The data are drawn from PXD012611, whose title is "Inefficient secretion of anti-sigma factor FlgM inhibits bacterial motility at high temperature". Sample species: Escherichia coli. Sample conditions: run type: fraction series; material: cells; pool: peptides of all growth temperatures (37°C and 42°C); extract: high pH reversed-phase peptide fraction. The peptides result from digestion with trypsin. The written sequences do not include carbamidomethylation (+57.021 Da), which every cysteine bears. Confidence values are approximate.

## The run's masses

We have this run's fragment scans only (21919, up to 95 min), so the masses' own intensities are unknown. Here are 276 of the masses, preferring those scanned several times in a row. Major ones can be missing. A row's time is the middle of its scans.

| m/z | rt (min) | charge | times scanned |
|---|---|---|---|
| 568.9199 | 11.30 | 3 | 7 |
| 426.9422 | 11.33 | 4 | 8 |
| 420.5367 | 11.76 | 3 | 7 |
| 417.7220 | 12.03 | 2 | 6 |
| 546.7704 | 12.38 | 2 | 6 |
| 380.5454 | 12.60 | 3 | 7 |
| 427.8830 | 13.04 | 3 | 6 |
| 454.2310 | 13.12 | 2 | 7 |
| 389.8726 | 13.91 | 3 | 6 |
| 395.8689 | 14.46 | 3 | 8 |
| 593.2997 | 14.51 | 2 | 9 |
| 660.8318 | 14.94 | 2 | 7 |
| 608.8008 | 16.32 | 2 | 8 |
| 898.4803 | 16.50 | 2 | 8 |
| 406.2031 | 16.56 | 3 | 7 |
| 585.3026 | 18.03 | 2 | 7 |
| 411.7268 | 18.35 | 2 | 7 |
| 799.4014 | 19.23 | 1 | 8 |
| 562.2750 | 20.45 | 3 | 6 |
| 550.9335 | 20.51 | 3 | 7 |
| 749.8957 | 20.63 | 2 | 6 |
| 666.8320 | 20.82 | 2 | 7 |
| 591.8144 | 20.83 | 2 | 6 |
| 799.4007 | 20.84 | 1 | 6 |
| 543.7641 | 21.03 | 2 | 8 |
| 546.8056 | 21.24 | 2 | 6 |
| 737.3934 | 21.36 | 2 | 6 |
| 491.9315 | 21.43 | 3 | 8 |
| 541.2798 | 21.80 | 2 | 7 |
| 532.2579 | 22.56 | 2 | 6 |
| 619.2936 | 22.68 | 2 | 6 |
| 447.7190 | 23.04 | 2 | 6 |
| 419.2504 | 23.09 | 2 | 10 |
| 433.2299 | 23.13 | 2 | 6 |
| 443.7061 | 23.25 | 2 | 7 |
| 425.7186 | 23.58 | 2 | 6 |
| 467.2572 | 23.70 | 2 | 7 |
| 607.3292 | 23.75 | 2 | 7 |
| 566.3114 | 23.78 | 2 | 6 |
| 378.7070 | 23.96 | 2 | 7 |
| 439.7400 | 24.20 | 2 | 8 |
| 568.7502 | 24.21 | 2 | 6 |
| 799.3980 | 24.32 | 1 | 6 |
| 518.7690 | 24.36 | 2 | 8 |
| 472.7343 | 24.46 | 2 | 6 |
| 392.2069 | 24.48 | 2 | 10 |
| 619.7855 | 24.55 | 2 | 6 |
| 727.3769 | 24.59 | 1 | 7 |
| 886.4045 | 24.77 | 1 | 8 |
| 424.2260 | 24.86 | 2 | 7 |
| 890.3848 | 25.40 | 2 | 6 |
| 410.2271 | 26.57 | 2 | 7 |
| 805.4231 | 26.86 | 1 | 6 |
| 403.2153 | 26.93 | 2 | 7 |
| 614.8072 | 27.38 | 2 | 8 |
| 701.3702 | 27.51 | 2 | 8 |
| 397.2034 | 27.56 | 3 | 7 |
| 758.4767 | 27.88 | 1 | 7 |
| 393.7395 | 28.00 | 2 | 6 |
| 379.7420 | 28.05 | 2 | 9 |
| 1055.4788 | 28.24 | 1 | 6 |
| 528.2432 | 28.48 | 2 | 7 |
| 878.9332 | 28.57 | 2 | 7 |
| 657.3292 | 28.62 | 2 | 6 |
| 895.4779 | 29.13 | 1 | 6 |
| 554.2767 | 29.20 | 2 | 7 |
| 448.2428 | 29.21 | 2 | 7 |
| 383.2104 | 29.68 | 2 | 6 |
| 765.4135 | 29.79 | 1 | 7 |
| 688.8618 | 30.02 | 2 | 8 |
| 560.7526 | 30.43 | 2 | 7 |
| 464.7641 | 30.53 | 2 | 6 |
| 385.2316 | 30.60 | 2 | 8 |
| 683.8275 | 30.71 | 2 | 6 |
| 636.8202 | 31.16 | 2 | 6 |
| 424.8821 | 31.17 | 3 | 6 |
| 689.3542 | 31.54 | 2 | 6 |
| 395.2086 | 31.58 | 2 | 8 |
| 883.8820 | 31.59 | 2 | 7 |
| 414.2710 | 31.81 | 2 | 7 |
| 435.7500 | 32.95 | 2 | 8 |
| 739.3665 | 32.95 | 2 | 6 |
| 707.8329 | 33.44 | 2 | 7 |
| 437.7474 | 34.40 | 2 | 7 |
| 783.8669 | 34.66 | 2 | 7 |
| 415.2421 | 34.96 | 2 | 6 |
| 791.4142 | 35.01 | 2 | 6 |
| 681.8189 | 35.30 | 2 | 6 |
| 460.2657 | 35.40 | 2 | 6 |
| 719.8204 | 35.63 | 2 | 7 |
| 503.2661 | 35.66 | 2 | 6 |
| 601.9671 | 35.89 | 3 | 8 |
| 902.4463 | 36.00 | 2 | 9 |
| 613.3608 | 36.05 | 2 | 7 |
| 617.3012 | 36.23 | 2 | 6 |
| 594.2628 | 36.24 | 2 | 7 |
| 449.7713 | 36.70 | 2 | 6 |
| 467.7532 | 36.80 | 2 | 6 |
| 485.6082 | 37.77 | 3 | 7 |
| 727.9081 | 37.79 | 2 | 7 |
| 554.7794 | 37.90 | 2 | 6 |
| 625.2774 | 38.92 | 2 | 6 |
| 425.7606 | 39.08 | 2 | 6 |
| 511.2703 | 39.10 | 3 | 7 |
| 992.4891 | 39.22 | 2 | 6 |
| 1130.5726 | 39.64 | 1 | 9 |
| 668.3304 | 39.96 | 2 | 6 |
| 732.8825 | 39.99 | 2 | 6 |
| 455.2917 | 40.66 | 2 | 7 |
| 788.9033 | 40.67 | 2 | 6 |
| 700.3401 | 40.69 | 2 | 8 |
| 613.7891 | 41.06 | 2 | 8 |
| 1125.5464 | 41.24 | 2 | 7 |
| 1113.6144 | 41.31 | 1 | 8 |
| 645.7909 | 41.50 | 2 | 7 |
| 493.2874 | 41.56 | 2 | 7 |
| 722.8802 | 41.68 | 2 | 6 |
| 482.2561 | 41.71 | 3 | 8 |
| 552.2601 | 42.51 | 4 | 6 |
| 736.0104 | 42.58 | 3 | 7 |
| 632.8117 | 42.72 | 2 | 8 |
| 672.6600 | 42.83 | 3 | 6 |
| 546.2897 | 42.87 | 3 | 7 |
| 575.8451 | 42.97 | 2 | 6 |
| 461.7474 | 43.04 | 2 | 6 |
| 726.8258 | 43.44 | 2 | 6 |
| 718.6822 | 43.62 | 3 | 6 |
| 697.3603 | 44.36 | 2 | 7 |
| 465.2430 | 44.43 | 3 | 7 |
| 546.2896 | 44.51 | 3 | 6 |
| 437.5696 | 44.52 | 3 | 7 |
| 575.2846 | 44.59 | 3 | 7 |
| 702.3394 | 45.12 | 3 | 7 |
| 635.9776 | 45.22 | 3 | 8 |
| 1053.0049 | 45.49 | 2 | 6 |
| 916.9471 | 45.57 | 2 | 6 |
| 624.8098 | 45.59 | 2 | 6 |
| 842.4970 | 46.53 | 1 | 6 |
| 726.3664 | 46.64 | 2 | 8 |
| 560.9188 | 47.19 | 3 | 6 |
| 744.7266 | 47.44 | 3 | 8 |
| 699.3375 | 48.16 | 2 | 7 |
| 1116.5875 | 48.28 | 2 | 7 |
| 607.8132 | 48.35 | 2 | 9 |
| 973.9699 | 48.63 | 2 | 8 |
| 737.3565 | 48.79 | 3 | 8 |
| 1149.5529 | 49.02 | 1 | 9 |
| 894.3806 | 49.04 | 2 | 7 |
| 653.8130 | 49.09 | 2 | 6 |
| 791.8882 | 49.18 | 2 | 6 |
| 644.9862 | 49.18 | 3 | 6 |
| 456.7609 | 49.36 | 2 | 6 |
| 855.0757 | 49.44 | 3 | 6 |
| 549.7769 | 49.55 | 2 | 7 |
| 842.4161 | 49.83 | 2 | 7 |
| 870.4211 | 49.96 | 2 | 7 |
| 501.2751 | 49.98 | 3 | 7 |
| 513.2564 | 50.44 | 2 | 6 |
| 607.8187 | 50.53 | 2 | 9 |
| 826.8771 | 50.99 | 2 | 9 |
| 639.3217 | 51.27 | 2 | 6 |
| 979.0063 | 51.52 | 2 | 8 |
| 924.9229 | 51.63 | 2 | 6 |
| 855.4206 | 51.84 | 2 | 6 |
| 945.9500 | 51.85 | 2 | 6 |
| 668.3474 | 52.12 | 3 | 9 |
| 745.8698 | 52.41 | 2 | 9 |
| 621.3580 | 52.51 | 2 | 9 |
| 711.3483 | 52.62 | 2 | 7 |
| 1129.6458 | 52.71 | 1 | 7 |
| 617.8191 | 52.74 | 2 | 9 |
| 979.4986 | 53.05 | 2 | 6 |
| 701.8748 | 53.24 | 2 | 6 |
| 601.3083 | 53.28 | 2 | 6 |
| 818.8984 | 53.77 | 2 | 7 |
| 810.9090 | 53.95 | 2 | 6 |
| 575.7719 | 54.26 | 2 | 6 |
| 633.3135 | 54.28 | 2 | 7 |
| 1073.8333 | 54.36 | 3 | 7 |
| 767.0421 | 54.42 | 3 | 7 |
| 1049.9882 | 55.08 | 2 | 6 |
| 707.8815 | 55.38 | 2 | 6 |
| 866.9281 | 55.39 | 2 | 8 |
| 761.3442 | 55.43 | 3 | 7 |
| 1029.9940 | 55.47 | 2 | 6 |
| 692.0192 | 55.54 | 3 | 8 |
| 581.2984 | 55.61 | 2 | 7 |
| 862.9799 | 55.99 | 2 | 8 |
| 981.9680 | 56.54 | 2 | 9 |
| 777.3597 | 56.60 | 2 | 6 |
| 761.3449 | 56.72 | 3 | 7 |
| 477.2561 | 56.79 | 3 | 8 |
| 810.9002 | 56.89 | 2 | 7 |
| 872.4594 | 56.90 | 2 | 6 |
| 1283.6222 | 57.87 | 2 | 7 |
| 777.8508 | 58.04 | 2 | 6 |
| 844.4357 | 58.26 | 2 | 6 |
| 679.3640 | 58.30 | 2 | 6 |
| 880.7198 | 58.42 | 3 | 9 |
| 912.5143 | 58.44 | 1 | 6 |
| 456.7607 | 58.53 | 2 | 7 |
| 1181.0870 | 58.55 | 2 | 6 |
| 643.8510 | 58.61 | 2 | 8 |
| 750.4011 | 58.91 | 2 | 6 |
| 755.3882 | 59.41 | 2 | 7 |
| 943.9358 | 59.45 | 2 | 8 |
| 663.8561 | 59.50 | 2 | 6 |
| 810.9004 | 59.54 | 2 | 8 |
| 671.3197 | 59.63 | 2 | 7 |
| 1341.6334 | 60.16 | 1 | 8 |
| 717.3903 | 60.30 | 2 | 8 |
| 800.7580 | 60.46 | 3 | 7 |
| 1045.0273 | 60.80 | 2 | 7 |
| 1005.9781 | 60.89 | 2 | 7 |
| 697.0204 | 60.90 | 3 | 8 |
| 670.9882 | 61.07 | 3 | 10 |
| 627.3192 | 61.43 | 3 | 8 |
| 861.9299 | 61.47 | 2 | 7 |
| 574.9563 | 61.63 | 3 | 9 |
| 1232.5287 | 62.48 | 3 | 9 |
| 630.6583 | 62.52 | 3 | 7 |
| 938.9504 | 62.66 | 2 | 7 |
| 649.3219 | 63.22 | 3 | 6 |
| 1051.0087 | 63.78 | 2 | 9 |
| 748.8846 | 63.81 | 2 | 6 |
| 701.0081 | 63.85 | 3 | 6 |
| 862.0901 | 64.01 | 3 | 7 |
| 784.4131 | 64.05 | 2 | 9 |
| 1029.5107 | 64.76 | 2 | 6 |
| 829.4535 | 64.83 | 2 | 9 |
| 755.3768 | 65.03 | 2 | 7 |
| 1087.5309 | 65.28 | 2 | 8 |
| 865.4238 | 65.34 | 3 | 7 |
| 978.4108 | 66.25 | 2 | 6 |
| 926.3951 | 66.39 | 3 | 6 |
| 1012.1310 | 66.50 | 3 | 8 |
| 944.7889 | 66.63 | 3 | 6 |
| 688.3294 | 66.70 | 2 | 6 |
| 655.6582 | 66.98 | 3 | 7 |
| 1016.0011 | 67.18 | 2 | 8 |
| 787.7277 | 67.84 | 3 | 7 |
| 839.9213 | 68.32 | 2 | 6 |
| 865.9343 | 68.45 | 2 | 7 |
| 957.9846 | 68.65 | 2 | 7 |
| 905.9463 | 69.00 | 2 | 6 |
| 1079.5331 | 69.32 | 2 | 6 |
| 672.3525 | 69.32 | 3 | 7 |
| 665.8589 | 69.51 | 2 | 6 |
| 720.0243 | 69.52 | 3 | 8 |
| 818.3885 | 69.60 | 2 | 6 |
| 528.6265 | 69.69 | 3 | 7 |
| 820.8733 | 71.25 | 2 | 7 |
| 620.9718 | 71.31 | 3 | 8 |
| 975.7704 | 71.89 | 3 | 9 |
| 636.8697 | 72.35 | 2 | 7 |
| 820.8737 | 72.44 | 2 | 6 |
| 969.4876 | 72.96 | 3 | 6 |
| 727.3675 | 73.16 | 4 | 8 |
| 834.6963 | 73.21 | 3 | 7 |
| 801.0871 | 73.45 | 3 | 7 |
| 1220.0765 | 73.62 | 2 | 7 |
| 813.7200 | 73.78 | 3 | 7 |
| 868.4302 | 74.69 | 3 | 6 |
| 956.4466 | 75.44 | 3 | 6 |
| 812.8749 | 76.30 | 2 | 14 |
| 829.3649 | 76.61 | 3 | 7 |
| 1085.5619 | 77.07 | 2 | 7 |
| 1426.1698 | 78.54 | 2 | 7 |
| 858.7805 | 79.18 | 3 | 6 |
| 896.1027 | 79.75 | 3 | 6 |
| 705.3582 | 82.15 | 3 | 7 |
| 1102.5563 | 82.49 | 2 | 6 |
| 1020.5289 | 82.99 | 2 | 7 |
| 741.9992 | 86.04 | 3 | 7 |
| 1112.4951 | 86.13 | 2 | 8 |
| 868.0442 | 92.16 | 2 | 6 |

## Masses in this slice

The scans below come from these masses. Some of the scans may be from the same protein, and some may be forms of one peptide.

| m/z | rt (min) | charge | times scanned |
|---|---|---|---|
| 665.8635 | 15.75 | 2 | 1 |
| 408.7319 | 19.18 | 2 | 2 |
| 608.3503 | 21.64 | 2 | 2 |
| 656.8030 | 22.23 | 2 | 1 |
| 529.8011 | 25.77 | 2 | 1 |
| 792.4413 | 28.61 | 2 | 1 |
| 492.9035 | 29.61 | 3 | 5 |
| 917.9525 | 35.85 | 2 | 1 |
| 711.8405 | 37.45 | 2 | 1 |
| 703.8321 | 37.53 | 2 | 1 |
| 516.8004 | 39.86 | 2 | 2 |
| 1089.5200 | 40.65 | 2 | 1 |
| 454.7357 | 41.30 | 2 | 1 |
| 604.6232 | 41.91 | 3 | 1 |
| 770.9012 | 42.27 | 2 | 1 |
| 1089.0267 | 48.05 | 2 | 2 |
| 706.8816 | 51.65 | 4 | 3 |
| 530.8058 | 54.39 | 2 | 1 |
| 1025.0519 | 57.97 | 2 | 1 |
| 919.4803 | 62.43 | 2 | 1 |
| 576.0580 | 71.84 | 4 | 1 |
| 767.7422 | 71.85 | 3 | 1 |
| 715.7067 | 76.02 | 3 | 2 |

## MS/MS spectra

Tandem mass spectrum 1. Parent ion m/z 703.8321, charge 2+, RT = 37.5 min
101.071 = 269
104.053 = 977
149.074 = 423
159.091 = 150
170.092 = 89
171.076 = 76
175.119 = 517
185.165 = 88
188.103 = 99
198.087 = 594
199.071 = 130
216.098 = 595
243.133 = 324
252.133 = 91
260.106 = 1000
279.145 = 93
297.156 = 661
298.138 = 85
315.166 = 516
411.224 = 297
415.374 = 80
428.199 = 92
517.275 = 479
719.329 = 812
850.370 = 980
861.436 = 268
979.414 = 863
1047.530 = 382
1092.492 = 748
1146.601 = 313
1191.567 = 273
Ranking:
  QSVLEMSDVNER (prob. 0.99)
Fragment matches:
ion	m/z
a1	101.071
immonium M	104.053
y1	175.119
a2	188.103
b2-H2O	198.087
b2-NH3	199.071
b2	216.098
int. LE	243.133
b3-H2O	297.156
b3-NH3	298.138
b3	315.166
b4-NH3	411.224
y4	517.275
y6	719.329
y7	850.370
y8	979.414
y9	1092.492
y10	1191.567

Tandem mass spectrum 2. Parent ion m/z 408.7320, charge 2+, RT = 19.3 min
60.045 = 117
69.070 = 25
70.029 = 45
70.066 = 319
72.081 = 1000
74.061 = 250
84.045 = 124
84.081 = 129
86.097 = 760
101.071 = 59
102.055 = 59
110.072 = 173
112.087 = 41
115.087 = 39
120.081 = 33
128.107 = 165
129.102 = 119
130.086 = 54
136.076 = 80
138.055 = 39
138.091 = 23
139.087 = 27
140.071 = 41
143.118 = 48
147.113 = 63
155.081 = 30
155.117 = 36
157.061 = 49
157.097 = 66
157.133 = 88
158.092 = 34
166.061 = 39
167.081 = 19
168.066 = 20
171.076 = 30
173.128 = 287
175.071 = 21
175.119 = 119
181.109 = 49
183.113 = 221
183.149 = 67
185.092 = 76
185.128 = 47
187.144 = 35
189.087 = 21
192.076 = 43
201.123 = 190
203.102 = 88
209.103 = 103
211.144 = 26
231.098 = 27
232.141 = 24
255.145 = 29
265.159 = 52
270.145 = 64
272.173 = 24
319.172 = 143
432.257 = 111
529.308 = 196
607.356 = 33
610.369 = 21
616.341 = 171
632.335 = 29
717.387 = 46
Ranking:
  VTSPISGR (prob. 0.99)
Fragment matches:
ion	m/z
immonium S	60.045
immonium P	70.066
immonium V	72.081
immonium T	74.061
immonium L/I	86.097
immonium R-NH3	112.087
int. SP-CO	157.097
y1-NH3	158.092
int. SP-H2O	167.081
int. TS-H2O	171.076
a2	173.128
y1	175.119
b2-H2O	183.113
int. PI-CO	183.149
int. SP	185.092
int. TS	189.087
b2	201.123
int. PI	211.144
y2	232.141
y5 2+	265.159
b3-H2O	270.145
y3	319.172
y4	432.257
y5	529.308
y6	616.341
y7	717.387

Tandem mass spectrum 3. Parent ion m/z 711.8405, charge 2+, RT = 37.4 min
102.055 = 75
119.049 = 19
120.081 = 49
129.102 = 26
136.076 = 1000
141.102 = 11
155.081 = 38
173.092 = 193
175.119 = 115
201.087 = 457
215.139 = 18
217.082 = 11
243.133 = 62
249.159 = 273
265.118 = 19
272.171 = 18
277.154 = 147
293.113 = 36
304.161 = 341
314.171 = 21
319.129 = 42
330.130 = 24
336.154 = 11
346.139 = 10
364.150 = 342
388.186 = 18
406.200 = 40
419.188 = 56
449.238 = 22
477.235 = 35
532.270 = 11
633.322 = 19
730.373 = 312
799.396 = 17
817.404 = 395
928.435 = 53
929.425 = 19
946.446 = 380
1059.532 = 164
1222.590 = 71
Ranking:
  AEYLESPTIDER (prob. 0.99)
Fragment matches:
ion	m/z
immonium E	102.055
immonium Y	136.076
a2	173.092
y1	175.119
b2	201.087
int. TI	215.139
int. ES	217.082
int. LE	243.133
int. YL-CO	249.159
int. EY-CO	265.118
int. YL	277.154
int. EY	293.113
y2	304.161
a3	336.154
b3-H2O	346.139
b3	364.150
int. EYL-H2O	388.186
int. EYL	406.200
y3	419.188
a4	449.238
b4	477.235
y4	532.270
y5	633.322
y6	730.373
y7-H2O	799.396
y7	817.404
y8-H2O	928.435
y8-NH3	929.425
y8	946.446
y9	1059.532
y10	1222.590

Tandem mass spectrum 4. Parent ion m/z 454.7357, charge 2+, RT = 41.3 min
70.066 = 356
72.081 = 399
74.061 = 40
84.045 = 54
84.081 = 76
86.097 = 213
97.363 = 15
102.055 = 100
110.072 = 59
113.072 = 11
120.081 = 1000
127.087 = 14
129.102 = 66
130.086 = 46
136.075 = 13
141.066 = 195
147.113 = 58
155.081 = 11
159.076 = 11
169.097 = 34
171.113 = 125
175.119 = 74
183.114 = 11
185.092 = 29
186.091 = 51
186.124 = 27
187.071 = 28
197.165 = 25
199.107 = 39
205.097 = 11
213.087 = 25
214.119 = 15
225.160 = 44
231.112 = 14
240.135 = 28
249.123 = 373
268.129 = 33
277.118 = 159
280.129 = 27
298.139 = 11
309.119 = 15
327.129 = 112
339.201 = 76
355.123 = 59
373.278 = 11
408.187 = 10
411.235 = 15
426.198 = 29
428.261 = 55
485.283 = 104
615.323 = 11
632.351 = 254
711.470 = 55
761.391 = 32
Ranking:
  FEFGPGVR (prob. 0.99)
Fragment matches:
ion	m/z
immonium P	70.066
immonium V	72.081
immonium E-H2O	84.045
immonium E	102.055
immonium F	120.081
int. GP-CO	127.087
int. GP	155.081
y1	175.119
int. FG	205.097
a2	249.123
b2	277.118
y4-NH3	411.235
y4	428.261
y5	485.283
y6-NH3	615.323
y6	632.351
y7	761.391

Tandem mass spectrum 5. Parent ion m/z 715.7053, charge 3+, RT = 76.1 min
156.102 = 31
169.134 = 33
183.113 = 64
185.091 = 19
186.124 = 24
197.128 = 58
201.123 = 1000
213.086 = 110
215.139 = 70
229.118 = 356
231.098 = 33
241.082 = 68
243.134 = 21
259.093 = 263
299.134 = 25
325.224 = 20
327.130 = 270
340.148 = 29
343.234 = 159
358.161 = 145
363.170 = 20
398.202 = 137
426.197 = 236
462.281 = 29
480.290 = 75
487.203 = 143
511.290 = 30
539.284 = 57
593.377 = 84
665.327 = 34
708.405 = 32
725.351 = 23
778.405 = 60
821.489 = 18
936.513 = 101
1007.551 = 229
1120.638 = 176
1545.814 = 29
Ranking:
  DLEEIPDNVIADLDIHPVK (prob. 0.99)
Fragment matches:
ion	m/z
int. PV-CO	169.134
int. PD-CO	185.091
int. PV	197.128
a2	201.123
int. PD	213.086
int. LE-CO	215.139
b2	229.118
int. EE-CO	231.098
int. EE-H2O	241.082
int. LE	243.134
int. EE	259.093
y3-H2O	325.224
int. PDN	327.130
b3-H2O	340.148
y3	343.234
b3	358.161
int. PDNV	426.197
y4-H2O	462.281
y4	480.290
b4	487.203
int. PDNVI	539.284
y5	593.377
y6	708.405
y7	821.489
y8	936.513
y9	1007.551
y10	1120.638
y14	1545.814

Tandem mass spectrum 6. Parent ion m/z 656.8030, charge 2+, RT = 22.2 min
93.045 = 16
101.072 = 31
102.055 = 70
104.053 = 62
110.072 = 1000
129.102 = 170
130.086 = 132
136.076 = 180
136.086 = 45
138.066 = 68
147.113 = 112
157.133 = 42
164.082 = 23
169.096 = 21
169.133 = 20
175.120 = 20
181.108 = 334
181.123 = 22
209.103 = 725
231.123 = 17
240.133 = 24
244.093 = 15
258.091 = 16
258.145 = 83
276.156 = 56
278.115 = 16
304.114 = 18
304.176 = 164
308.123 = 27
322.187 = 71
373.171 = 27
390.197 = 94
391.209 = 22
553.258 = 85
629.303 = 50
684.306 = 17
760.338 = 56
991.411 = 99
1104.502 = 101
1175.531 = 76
Ranking:
  HAISGYMYNEK (prob. 0.99)
Fragment matches:
ion	m/z
immonium E	102.055
immonium M	104.053
immonium H	110.072
y1-H2O	129.102
y1-NH3	130.086
immonium Y	136.076
y1	147.113
a2	181.108
b2	209.103
int. NE	244.093
y2-H2O	258.145
y2	276.156
int. YN	278.115
b3-H2O	304.176
int. SGY	308.123
b3	322.187
y3-NH3	373.171
y3	390.197
b4-H2O	391.209
y4	553.258
b6	629.303
y5	684.306
b7	760.338
y8	991.411
y9	1104.502
y10	1175.531

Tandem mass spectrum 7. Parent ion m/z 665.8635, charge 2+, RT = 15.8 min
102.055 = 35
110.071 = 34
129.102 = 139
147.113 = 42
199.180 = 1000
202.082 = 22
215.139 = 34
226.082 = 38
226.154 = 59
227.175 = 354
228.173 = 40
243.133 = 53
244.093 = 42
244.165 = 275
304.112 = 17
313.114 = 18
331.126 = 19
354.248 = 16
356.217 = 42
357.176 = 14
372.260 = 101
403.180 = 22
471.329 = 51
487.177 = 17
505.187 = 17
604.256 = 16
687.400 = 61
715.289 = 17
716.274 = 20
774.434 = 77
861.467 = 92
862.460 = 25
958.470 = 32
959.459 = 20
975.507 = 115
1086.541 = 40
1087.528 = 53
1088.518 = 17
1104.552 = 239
Ranking:
  LIENSSSEVKPK (prob. 0.99)
Fragment matches:
ion	m/z
immonium E	102.055
y1-H2O	129.102
y1	147.113
a2	199.180
int. NS	202.082
int. IE-CO	215.139
int. EN-H2O	226.082
y2-H2O	226.154
b2	227.175
int. VK	228.173
int. IE	243.133
int. EN	244.093
y2	244.165
int. SSE	304.112
int. ENS-H2O	313.114
int. ENS	331.126
y3-H2O	354.248
b3	356.217
int. IEN	357.176
y3	372.260
int. SSEV	403.180
y4	471.329
y6	687.400
y7	774.434
y8	861.467
b9	959.459
y9	975.507
y10-H2O	1086.541
y10-NH3	1087.528
y10	1104.552

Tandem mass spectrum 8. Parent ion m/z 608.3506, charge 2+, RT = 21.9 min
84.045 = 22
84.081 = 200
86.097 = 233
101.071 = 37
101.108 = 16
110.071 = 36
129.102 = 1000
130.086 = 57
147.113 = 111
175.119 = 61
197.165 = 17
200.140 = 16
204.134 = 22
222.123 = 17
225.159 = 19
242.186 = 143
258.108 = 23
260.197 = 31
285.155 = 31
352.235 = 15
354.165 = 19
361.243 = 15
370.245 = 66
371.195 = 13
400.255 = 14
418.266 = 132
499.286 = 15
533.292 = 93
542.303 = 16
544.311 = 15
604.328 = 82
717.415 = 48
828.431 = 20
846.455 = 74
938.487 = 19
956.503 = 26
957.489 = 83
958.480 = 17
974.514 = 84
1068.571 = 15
Ranking:
  LKQELAN[+0.9840]GTLK (prob. 0.99)
Fragment matches:
ion	m/z
immonium E-H2O	84.045
immonium K-NH3	84.081
immonium L/I	86.097
immonium Q	101.071
immonium K	101.108
y1-H2O	129.102
y1-NH3	130.086
y1	147.113
b2-NH3	225.159
b2	242.186
int. QE	258.108
y2	260.197
b3-H2O	352.235
y3	361.243
b3	370.245
int. QEL	371.195
y4-H2O	400.255
y4	418.266
b4	499.286
y5	533.292
y6	604.328
y7	717.415
y8	846.455
b9-H2O	938.487
b9	956.503
y9-NH3	957.489
y9	974.514

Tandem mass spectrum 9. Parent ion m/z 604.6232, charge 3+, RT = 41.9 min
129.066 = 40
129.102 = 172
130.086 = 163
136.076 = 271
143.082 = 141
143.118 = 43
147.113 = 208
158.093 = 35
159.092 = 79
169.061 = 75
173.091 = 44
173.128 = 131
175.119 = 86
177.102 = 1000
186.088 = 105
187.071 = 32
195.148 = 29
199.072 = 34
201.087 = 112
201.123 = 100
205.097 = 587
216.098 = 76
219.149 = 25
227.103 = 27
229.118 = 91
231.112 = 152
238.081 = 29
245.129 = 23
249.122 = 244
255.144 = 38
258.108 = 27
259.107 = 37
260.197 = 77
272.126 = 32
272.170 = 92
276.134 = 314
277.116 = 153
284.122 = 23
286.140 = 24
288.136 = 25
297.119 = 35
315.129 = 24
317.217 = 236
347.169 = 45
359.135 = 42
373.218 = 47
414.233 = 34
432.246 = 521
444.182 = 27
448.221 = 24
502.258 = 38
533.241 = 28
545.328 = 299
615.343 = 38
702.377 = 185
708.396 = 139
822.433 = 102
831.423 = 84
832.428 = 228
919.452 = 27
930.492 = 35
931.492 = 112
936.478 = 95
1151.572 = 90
Ranking: unknown
Some peaks fit a peptide that may have been co-isolated: EFVESLETPR, 2+, precursor 603.80. Ions: y1 175.119, y2 272.170, b2 277.116, y3 373.218, y4 502.258, y5 615.343, y6 702.377, y7 831.423, y8 930.492

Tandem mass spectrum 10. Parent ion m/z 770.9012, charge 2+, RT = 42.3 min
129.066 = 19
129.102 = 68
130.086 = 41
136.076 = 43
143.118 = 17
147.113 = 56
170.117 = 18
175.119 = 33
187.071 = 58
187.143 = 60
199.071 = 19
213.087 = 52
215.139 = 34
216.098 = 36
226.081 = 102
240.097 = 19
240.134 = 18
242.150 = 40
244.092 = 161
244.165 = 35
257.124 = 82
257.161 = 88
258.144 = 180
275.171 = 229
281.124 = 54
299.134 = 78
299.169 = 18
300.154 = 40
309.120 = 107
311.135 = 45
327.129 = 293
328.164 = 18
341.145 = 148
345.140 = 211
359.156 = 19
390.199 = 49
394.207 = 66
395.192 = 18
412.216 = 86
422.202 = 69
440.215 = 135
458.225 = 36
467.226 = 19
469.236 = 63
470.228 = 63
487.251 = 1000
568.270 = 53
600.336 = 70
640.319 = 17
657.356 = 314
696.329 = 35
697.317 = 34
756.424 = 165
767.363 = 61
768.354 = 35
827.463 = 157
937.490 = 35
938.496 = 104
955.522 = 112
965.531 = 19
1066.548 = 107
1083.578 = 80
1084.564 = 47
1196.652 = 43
Ranking:
  ENTLQQAVGLPDQK (prob. 0.99)
Fragment matches:
ion	m/z
y1-H2O	129.102
y1-NH3	130.086
y1	147.113
int. TL-CO	187.143
int. PD	213.087
int. TL	215.139
a2	216.098
b2-H2O	226.081
int. LQ	242.150
b2	244.092
int. QQ	257.124
y2-H2O	257.161
y2-NH3	258.144
y2	275.171
int. QAV	299.169
b3-H2O	327.129
int. QQA	328.164
int. PDQ	341.145
b3	345.140
y3	390.199
b4-H2O	440.215
b4	458.225
y4-H2O	469.236
y4-NH3	470.228
y4	487.251
b5-H2O	568.270
y5	600.336
y6	657.356
b6-H2O	696.329
b6-NH3	697.317
y7	756.424
b7-H2O	767.363
b7-NH3	768.354
y8	827.463
y9-NH3	938.496
y9	955.522
y10-NH3	1066.548
y10	1083.578
y11	1196.652

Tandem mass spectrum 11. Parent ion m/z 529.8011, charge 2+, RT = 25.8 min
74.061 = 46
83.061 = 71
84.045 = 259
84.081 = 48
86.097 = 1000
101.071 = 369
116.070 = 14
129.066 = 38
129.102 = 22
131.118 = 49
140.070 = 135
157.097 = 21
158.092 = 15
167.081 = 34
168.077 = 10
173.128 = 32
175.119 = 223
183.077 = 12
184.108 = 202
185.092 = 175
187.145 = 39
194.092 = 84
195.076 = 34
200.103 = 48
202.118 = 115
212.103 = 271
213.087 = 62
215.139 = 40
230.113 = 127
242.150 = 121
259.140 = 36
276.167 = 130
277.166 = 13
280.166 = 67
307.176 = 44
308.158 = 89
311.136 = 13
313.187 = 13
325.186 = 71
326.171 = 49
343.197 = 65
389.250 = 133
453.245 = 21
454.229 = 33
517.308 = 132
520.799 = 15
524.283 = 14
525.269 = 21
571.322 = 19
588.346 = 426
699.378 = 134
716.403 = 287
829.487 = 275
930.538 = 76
Ranking:
  QTLQAQLTR (prob. 0.99)
Fragment matches:
ion	m/z
immonium T	74.061
immonium Q-NH3	84.045
immonium L/I	86.097
a1	101.071
y1-NH3	158.092
y1	175.119
int. TL-CO	187.145
int. QA	200.103
a2	202.118
b2-H2O	212.103
b2-NH3	213.087
int. TL	215.139
b2	230.113
int. LQ	242.150
y2-NH3	259.140
y2	276.167
int. LQA	313.187
b3-H2O	325.186
b3-NH3	326.171
b3	343.197
y3	389.250
b4-H2O	453.245
b4-NH3	454.229
y4	517.308
parent-H2O 2+	520.799
b5-H2O	524.283
b5-NH3	525.269
y5-NH3	571.322
y5	588.346
y6-NH3	699.378
y6	716.403
y7	829.487
y8	930.538

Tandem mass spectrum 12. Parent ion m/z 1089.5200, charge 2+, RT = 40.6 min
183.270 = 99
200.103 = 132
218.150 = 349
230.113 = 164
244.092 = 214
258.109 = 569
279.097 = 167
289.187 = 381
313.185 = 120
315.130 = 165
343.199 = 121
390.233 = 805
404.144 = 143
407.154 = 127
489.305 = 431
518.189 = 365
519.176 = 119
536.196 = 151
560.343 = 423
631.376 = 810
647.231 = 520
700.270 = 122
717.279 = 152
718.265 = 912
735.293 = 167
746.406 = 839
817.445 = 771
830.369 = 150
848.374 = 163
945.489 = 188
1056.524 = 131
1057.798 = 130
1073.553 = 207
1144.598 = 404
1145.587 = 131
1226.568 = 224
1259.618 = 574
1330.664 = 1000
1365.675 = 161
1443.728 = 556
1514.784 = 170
Ranking:
  QEYDQALADAQQAN[+0.9840]AAVTAAK (prob. 0.99)
Fragment matches:
ion	m/z
int. QA	200.103
y2	218.150
a2	230.113
int. DQ	244.092
b2	258.109
int. YD	279.097
y3	289.187
int. QAL	313.185
int. DQA	315.130
int. AAVT	343.199
y4	390.233
b3-NH3	404.144
int. YDQ	407.154
y5	489.305
b4-H2O	518.189
b4-NH3	519.176
b4	536.196
y6	560.343
y7	631.376
b5-NH3	647.231
b6-H2O	717.279
b6-NH3	718.265
b6	735.293
y8	746.406
y9	817.445
b7-H2O	830.369
b7	848.374
y10	945.489
y11-NH3	1056.524
y11	1073.553
y12	1144.598
y13	1259.618
y14	1330.664
y15	1443.728
y16	1514.784

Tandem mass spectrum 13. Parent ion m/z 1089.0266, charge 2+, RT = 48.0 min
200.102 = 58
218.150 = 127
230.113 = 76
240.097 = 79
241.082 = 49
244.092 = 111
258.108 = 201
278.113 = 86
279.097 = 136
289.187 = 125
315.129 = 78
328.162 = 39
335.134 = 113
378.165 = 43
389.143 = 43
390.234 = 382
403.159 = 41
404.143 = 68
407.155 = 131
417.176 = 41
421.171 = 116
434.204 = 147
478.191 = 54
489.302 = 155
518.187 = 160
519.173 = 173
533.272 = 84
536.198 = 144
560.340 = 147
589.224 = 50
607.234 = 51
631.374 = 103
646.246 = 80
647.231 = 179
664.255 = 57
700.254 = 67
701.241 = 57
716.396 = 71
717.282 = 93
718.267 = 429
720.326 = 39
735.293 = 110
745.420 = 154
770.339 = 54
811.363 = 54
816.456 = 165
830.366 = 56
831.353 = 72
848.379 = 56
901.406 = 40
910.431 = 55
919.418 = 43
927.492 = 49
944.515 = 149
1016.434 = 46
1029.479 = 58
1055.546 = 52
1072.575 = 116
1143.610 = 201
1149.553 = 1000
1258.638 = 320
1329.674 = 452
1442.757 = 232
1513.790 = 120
Relative to scan 12, this peptide measures about 0.99 Da lighter. Shared peaks include scan 12's b6, b7, y2, y3, y4, y5, y6 and y7. Moved by the same mass: scan 12's y8 to 745.420, y9 to 816.456, y10 to 944.515, y11 to 1072.575, y12 to 1143.610.
Ranking:
  QEYDQALADAQQANAAVTAAK (prob. 0.99)
Fragment matches:
ion	m/z
int. QA	200.102
y2	218.150
a2	230.113
b2-H2O	240.097
b2-NH3	241.082
int. DQ	244.092
b2	258.108
int. YD	279.097
y3	289.187
int. DQA	315.129
int. AQQ	328.162
y4	390.234
b3-H2O	403.159
b3-NH3	404.143
int. YDQ	407.155
b3	421.171
int. YDQA	478.191
y5	489.302
b4-H2O	518.187
b4-NH3	519.173
b4	536.198
y6	560.340
y7	631.374
b5-H2O	646.246
b5-NH3	647.231
b5	664.255
b6-H2O	717.282
b6-NH3	718.267
b6	735.293
y8	745.420
y9	816.456
b7-H2O	830.366
b7-NH3	831.353
b7	848.379
b8-H2O	901.406
b8	919.418
y10-NH3	927.492
y10	944.515
b9-H2O	1016.434
y11-NH3	1055.546
y11	1072.575
y12	1143.610
y13	1258.638
y14	1329.674
y15	1442.757
y16	1513.790

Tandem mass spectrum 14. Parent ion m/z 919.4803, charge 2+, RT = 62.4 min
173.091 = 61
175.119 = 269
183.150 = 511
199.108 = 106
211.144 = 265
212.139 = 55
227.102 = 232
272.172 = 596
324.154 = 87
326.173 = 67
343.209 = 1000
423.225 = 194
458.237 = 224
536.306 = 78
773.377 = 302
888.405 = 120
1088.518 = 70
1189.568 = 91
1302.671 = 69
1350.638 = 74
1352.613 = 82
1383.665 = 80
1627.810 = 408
Ranking:
  IPPEVLTSLN[+0.9840]SIDDPAR (prob. 0.99)
Fragment matches:
ion	m/z
y1	175.119
a2	183.150
int. PE-CO	199.108
b2	211.144
int. PE	227.102
int. PPE	324.154
int. PEV	326.173
y3	343.209
int. PPEV	423.225
y4	458.237
b5	536.306
y7	773.377
y8	888.405
y10	1088.518
y11	1189.568
y12	1302.671
y15	1627.810

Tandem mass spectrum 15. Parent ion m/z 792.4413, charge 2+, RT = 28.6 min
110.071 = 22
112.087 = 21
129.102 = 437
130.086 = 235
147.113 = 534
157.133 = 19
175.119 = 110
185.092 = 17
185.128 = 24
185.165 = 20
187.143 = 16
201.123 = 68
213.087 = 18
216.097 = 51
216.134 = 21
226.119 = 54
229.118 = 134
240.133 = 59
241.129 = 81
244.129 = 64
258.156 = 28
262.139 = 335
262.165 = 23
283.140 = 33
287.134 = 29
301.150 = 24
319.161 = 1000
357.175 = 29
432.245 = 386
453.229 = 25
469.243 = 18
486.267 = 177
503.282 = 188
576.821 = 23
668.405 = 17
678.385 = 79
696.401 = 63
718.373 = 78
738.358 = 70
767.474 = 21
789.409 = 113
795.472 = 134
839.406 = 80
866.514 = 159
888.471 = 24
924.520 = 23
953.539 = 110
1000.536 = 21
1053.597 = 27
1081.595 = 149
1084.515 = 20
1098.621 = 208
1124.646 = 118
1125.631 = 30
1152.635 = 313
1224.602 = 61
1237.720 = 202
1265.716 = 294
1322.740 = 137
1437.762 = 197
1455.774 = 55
Ranking:
  VETRPIVASQAIGDK (prob. 0.99)
Fragment matches:
ion	m/z
immonium R-NH3	112.087
y1-H2O	129.102
y1-NH3	130.086
y1	147.113
int. AI-CO	157.133
int. AI	185.128
a2	201.123
int. SQ	216.097
b2	229.118
y2-H2O	244.129
int. TR	258.156
y2	262.139
int. ASQ	287.134
y3-H2O	301.150
y3	319.161
int. AIGD	357.175
y4	432.245
b4-NH3	469.243
b4	486.267
y5	503.282
b11 2+	576.821
a6	668.405
y13 2+	678.385
b6	696.401
y7	718.373
a7	767.474
y8	789.409
b7	795.472
b8	866.514
y9	888.471
b9	953.539
a10	1053.597
b10	1081.595
y11	1098.621
a11	1124.646
b11	1152.635
a12	1237.720
b12	1265.716
b13	1322.740
b14	1437.762

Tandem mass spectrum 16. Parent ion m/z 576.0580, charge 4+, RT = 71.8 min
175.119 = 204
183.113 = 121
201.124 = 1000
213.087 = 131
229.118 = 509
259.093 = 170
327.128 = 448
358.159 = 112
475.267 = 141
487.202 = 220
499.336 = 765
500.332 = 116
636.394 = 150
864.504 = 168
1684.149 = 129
Relative to scan 5, this peptide measures about 156.11 Da heavier. Shared peaks include that scan's b2, b3 and b4. Shifted by that mass: scan 5's y3 to 499.336 (y4 here), y4 to 636.394 (y5 here), y6 to 864.504 (y7 here).
Ranking:
  DLEEIPDNVIADLDIHPVKR (prob. 0.90)
Fragment matches:
ion	m/z
y1	175.119
a2	201.124
int. PD	213.087
b2	229.118
int. EE	259.093
int. PDN	327.128
b3	358.159
b4	487.202
y4	499.336
y5	636.394
y7	864.504

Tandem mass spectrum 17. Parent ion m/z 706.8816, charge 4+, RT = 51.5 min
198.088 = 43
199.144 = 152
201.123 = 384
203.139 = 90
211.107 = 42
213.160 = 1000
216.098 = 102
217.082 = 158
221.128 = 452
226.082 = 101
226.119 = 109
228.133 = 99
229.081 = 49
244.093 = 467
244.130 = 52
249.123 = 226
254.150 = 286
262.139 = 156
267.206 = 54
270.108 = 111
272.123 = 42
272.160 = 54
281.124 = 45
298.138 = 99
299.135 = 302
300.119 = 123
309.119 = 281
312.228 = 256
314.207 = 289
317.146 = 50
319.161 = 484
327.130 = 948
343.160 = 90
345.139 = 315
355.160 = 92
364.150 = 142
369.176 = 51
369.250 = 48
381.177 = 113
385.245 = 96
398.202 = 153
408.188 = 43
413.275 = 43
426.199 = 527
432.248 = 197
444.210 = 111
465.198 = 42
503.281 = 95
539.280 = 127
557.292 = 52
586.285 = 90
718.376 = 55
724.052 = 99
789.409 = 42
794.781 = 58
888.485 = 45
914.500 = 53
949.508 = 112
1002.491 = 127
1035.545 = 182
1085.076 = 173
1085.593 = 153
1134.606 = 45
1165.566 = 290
Relative to scan 15, the neutral mass is about 1240.63 Da heavier. Recurring here: scan 15's y2, y3, y4, y5, y7, y8 and y9.
Ranking:
  GDATVLVVGADDKVETRPIVASQAIGDK (prob. 0.90)
Fragment matches:
ion	m/z
a3	216.098
b3-H2O	226.082
int. VGA	228.133
b3	244.093
y2-H2O	244.130
int. ATV-H2O	254.150
y2	262.139
int. ATV	272.160
int. VLV	312.228
int. TVL	314.207
a4	317.146
y3	319.161
b4-H2O	327.130
int. VGAD	343.160
b4	345.139
int. LVVG	369.250
int. ATVL	385.245
int. TVLV	413.275
b5-H2O	426.199
y4	432.248
b5	444.210
y5	503.281
b6-H2O	539.280
b6	557.292
y7	718.376
y8	789.409
y9	888.485
y20 2+	1035.545
y21 2+	1085.076
y22 2+	1134.606

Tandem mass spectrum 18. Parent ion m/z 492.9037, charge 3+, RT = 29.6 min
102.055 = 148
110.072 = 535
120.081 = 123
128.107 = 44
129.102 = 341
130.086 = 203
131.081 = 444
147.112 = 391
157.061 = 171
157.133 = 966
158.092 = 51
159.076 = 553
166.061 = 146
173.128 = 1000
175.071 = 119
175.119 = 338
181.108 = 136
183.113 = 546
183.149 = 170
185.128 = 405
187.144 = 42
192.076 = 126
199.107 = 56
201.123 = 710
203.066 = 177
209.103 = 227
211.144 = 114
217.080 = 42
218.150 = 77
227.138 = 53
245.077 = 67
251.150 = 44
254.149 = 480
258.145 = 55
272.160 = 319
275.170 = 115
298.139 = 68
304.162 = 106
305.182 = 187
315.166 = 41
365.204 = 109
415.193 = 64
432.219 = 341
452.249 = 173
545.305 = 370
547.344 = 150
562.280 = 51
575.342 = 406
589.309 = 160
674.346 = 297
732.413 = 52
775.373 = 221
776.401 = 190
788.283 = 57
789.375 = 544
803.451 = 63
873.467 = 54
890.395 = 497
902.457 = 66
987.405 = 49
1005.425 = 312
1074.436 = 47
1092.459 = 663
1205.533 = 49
Ranking:
  ISALSDN[+0.9840]GEHFSAK (prob. 0.99)
Fragment matches:
ion	m/z
immonium E	102.055
immonium H	110.072
immonium F	120.081
y1-H2O	129.102
y1-NH3	130.086
int. SA-CO	131.081
y1	147.112
int. AL-CO	157.133
int. SA	159.076
a2	173.128
int. SD-CO	175.071
b2-H2O	183.113
int. AL	185.128
b2	201.123
int. SD	203.066
y2	218.150
b3-H2O	254.149
b3	272.160
y3	305.182
y4	452.249
y5	589.309
y7	775.373
y8	890.395
y9	1005.425
y10	1092.459
y11	1205.533

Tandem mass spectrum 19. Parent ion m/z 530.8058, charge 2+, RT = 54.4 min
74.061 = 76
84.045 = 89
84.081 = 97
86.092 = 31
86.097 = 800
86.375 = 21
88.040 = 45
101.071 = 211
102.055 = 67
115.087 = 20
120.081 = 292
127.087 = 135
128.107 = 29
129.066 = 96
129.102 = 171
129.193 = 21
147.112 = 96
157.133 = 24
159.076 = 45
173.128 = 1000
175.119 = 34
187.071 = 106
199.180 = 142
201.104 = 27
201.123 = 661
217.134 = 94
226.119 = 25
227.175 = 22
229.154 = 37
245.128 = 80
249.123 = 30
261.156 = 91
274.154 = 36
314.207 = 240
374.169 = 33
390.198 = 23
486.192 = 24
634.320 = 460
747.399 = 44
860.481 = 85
Ranking:
  TVLIPFENK (prob. 0.99)
Fragment matches:
ion	m/z
a1	74.061
immonium E-H2O	84.045
immonium K-NH3	84.081
immonium L/I	86.097
immonium E	102.055
immonium F	120.081
y1-H2O	129.102
y1	147.112
a2	173.128
int. LI-CO	199.180
b2	201.123
int. PF-CO	217.134
int. LI	227.175
int. PF	245.128
y2	261.156
b3	314.207
int. PFE	374.169
y3	390.198
y5	634.320
y6	747.399
y7	860.481

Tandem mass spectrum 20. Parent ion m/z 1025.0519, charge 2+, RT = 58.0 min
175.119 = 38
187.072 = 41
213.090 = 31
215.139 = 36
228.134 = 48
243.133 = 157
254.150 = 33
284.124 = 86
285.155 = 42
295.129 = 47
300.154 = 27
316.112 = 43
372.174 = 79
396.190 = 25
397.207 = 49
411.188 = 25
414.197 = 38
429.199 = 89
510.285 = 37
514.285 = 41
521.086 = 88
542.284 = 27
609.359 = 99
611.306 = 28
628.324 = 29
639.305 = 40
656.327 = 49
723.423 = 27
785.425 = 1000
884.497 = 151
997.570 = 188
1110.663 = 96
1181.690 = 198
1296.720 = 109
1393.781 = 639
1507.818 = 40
Ranking:
  LEEGLNPN[+0.9840]AILVPQQGVTR (prob. 0.99)
Fragment matches:
ion	m/z
y1	175.119
int. EG	187.072
a2	215.139
int. LN	228.134
b2	243.133
int. PN[+0.9840]A	284.124
int. GLN	285.155
int. EGL	300.154
int. EEG	316.112
b3	372.174
int. PN[+0.9840]AI	397.207
b4-H2O	411.188
int. EGLN	414.197
b4	429.199
a5	514.285
b5	542.284
int. PN[+0.9840]AILV	609.359
b6-NH3	639.305
b6	656.327
y7	785.425
y8	884.497
y9	997.570
y10	1110.663
y11	1181.690
y12	1296.720
y13	1393.781
y14	1507.818

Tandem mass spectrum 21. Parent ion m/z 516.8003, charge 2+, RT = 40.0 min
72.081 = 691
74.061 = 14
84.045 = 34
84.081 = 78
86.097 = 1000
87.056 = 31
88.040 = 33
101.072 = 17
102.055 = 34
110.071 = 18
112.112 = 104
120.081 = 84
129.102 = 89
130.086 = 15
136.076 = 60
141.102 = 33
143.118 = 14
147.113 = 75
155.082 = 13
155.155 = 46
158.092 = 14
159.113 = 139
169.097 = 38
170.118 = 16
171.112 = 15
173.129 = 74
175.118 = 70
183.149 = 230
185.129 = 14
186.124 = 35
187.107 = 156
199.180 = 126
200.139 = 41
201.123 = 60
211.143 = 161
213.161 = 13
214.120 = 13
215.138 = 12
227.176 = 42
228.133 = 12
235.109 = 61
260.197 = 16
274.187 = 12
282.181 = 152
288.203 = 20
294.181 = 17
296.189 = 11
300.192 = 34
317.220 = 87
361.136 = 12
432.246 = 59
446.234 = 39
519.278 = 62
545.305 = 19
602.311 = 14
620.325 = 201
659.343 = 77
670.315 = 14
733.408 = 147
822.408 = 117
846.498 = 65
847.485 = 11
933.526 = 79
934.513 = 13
Ranking:
  VSLITSDGIK (prob. 0.99)
Fragment matches:
ion	m/z
immonium V	72.081
immonium T	74.061
immonium K-NH3	84.081
immonium L/I	86.097
immonium D	88.040
y1-H2O	129.102
y1-NH3	130.086
int. GI-CO	143.118
y1	147.113
a2	159.113
b2-H2O	169.097
int. GI	171.112
int. SL-CO	173.129
b2	187.107
int. LI-CO	199.180
int. SL	201.123
int. IT	215.138
int. LI	227.176
y2	260.197
b3-H2O	282.181
b3	300.192
y3	317.220
int. TSDG	361.136
y4	432.246
y5	519.278
y6-H2O	602.311
y6	620.325
y7	733.408
y8	846.498
y9	933.526

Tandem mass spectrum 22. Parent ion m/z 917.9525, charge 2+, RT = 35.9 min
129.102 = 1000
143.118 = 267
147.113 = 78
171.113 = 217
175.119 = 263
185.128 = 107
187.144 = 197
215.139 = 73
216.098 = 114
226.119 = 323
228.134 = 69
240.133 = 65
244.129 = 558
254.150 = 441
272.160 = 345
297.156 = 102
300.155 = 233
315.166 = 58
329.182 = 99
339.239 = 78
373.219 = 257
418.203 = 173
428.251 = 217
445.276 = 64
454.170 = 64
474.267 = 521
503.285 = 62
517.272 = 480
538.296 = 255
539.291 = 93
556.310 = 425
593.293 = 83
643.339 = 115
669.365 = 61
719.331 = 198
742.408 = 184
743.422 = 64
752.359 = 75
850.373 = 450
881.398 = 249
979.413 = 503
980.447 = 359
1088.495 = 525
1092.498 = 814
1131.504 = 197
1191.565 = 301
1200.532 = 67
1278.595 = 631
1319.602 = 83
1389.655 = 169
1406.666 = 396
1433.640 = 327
Ranking:
  LADKQSVLEMSDVNER as its M+1 isotope (prob. 0.99)
Fragment matches:
ion	m/z
y1	175.119
b2	185.128
int. QS	216.098
int. DK	244.129
a3	272.160
b3	300.155
int. ADK	315.166
y3	418.203
b4	428.251
y4	517.272
b5-H2O	538.296
b5	556.310
b11-NH3 2+	593.293
b6	643.339
y6	719.331
b7	742.408
y7	850.373
y8	979.413
y9	1092.498
y10	1191.565
y11	1278.595
y12	1406.666

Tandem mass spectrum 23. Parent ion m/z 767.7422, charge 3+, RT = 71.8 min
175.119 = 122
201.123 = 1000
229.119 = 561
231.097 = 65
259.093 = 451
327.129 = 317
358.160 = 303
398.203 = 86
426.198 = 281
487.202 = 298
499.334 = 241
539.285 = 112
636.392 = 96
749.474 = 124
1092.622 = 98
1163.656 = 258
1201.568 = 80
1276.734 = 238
Same neutral mass as scan 16, at another charge and at about the same time. Recurring here: that scan's b2, b3, b4, y1, y4 and y5.
Ranking:
  DLEEIPDNVIADLDIHPVKR (prob. 0.99)
Fragment matches:
ion	m/z
y1	175.119
a2	201.123
b2	229.119
int. EE-CO	231.097
int. EE	259.093
int. PDN	327.129
b3	358.160
int. PDNV	426.198
b4	487.202
y4	499.334
int. PDNVI	539.285
y5	636.392
y6	749.474
y9	1092.622
y10	1163.656
y11	1276.734

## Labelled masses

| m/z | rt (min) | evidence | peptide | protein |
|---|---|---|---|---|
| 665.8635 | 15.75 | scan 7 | LIENSSSEVKPK | rluF |
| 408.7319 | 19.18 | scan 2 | VTSPISGR | acrA |
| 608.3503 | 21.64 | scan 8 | LKQELAN[+0.9840]GTLK | acrA |
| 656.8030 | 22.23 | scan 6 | HAISGYMYNEK | dsbG |
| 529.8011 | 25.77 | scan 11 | QTLQAQLTR | ubiK |
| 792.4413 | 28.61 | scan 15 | VETRPIVASQAIGDK | acrA |
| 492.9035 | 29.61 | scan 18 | ISALSDN[+0.9840]GEHFSAK | lon |
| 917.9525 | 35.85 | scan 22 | LADKQSVLEMSDVNER as its M+1 isotope | lon |
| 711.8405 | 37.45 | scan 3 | AEYLESPTIDER | lon |
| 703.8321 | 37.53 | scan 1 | QSVLEMSDVNER | lon |
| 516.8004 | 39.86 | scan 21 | VSLITSDGIK | acrA |
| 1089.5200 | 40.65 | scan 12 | QEYDQALADAQQAN[+0.9840]AAVTAAK | acrA |
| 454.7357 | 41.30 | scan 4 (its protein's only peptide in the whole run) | FEFGPGVR | ydiY (rests on one peptide) |
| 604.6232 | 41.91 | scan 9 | no label | - |
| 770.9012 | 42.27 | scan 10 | ENTLQQAVGLPDQK | dsbG |
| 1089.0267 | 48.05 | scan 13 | QEYDQALADAQQANAAVTAAK | acrA |
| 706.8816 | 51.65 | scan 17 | GDATVLVVGADDKVETRPIVASQAIGDK | acrA |
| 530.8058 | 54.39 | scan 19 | TVLIPFENK | lon |
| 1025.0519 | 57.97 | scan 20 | LEEGLNPN[+0.9840]AILVPQQGVTR | acrA |
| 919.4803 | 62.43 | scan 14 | IPPEVLTSLN[+0.9840]SIDDPAR | lon |
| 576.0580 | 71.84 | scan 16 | DLEEIPDNVIADLDIHPVKR | lon |
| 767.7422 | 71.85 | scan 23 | DLEEIPDNVIADLDIHPVKR | lon |
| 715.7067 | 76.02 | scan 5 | DLEEIPDNVIADLDIHPVK | lon |

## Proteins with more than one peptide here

- Scans 1, 3, 5, 14, 16, 18, 19, 22 and 23: 8 peptides of Lon protease (lon, P0A9M0). These scans cover residues 100-125, 148-164, 177-192, 733-741 and 743-762 of its 784 residues.
- Scans 2, 8, 12, 13, 15, 17, 20 and 21: 7 peptides of Multidrug efflux pump subunit AcrA (acrA, P0AE07). These scans cover residues 141-161, 176-183, 226-236, 244-253, 297-315 and 319-346 of its 397 residues.
- Scans 6 and 10: 2 peptides of Thiol:disulfide interchange protein DsbG (dsbG, P58320). These scans cover residues 66-76 and 226-239 of its 248 residues.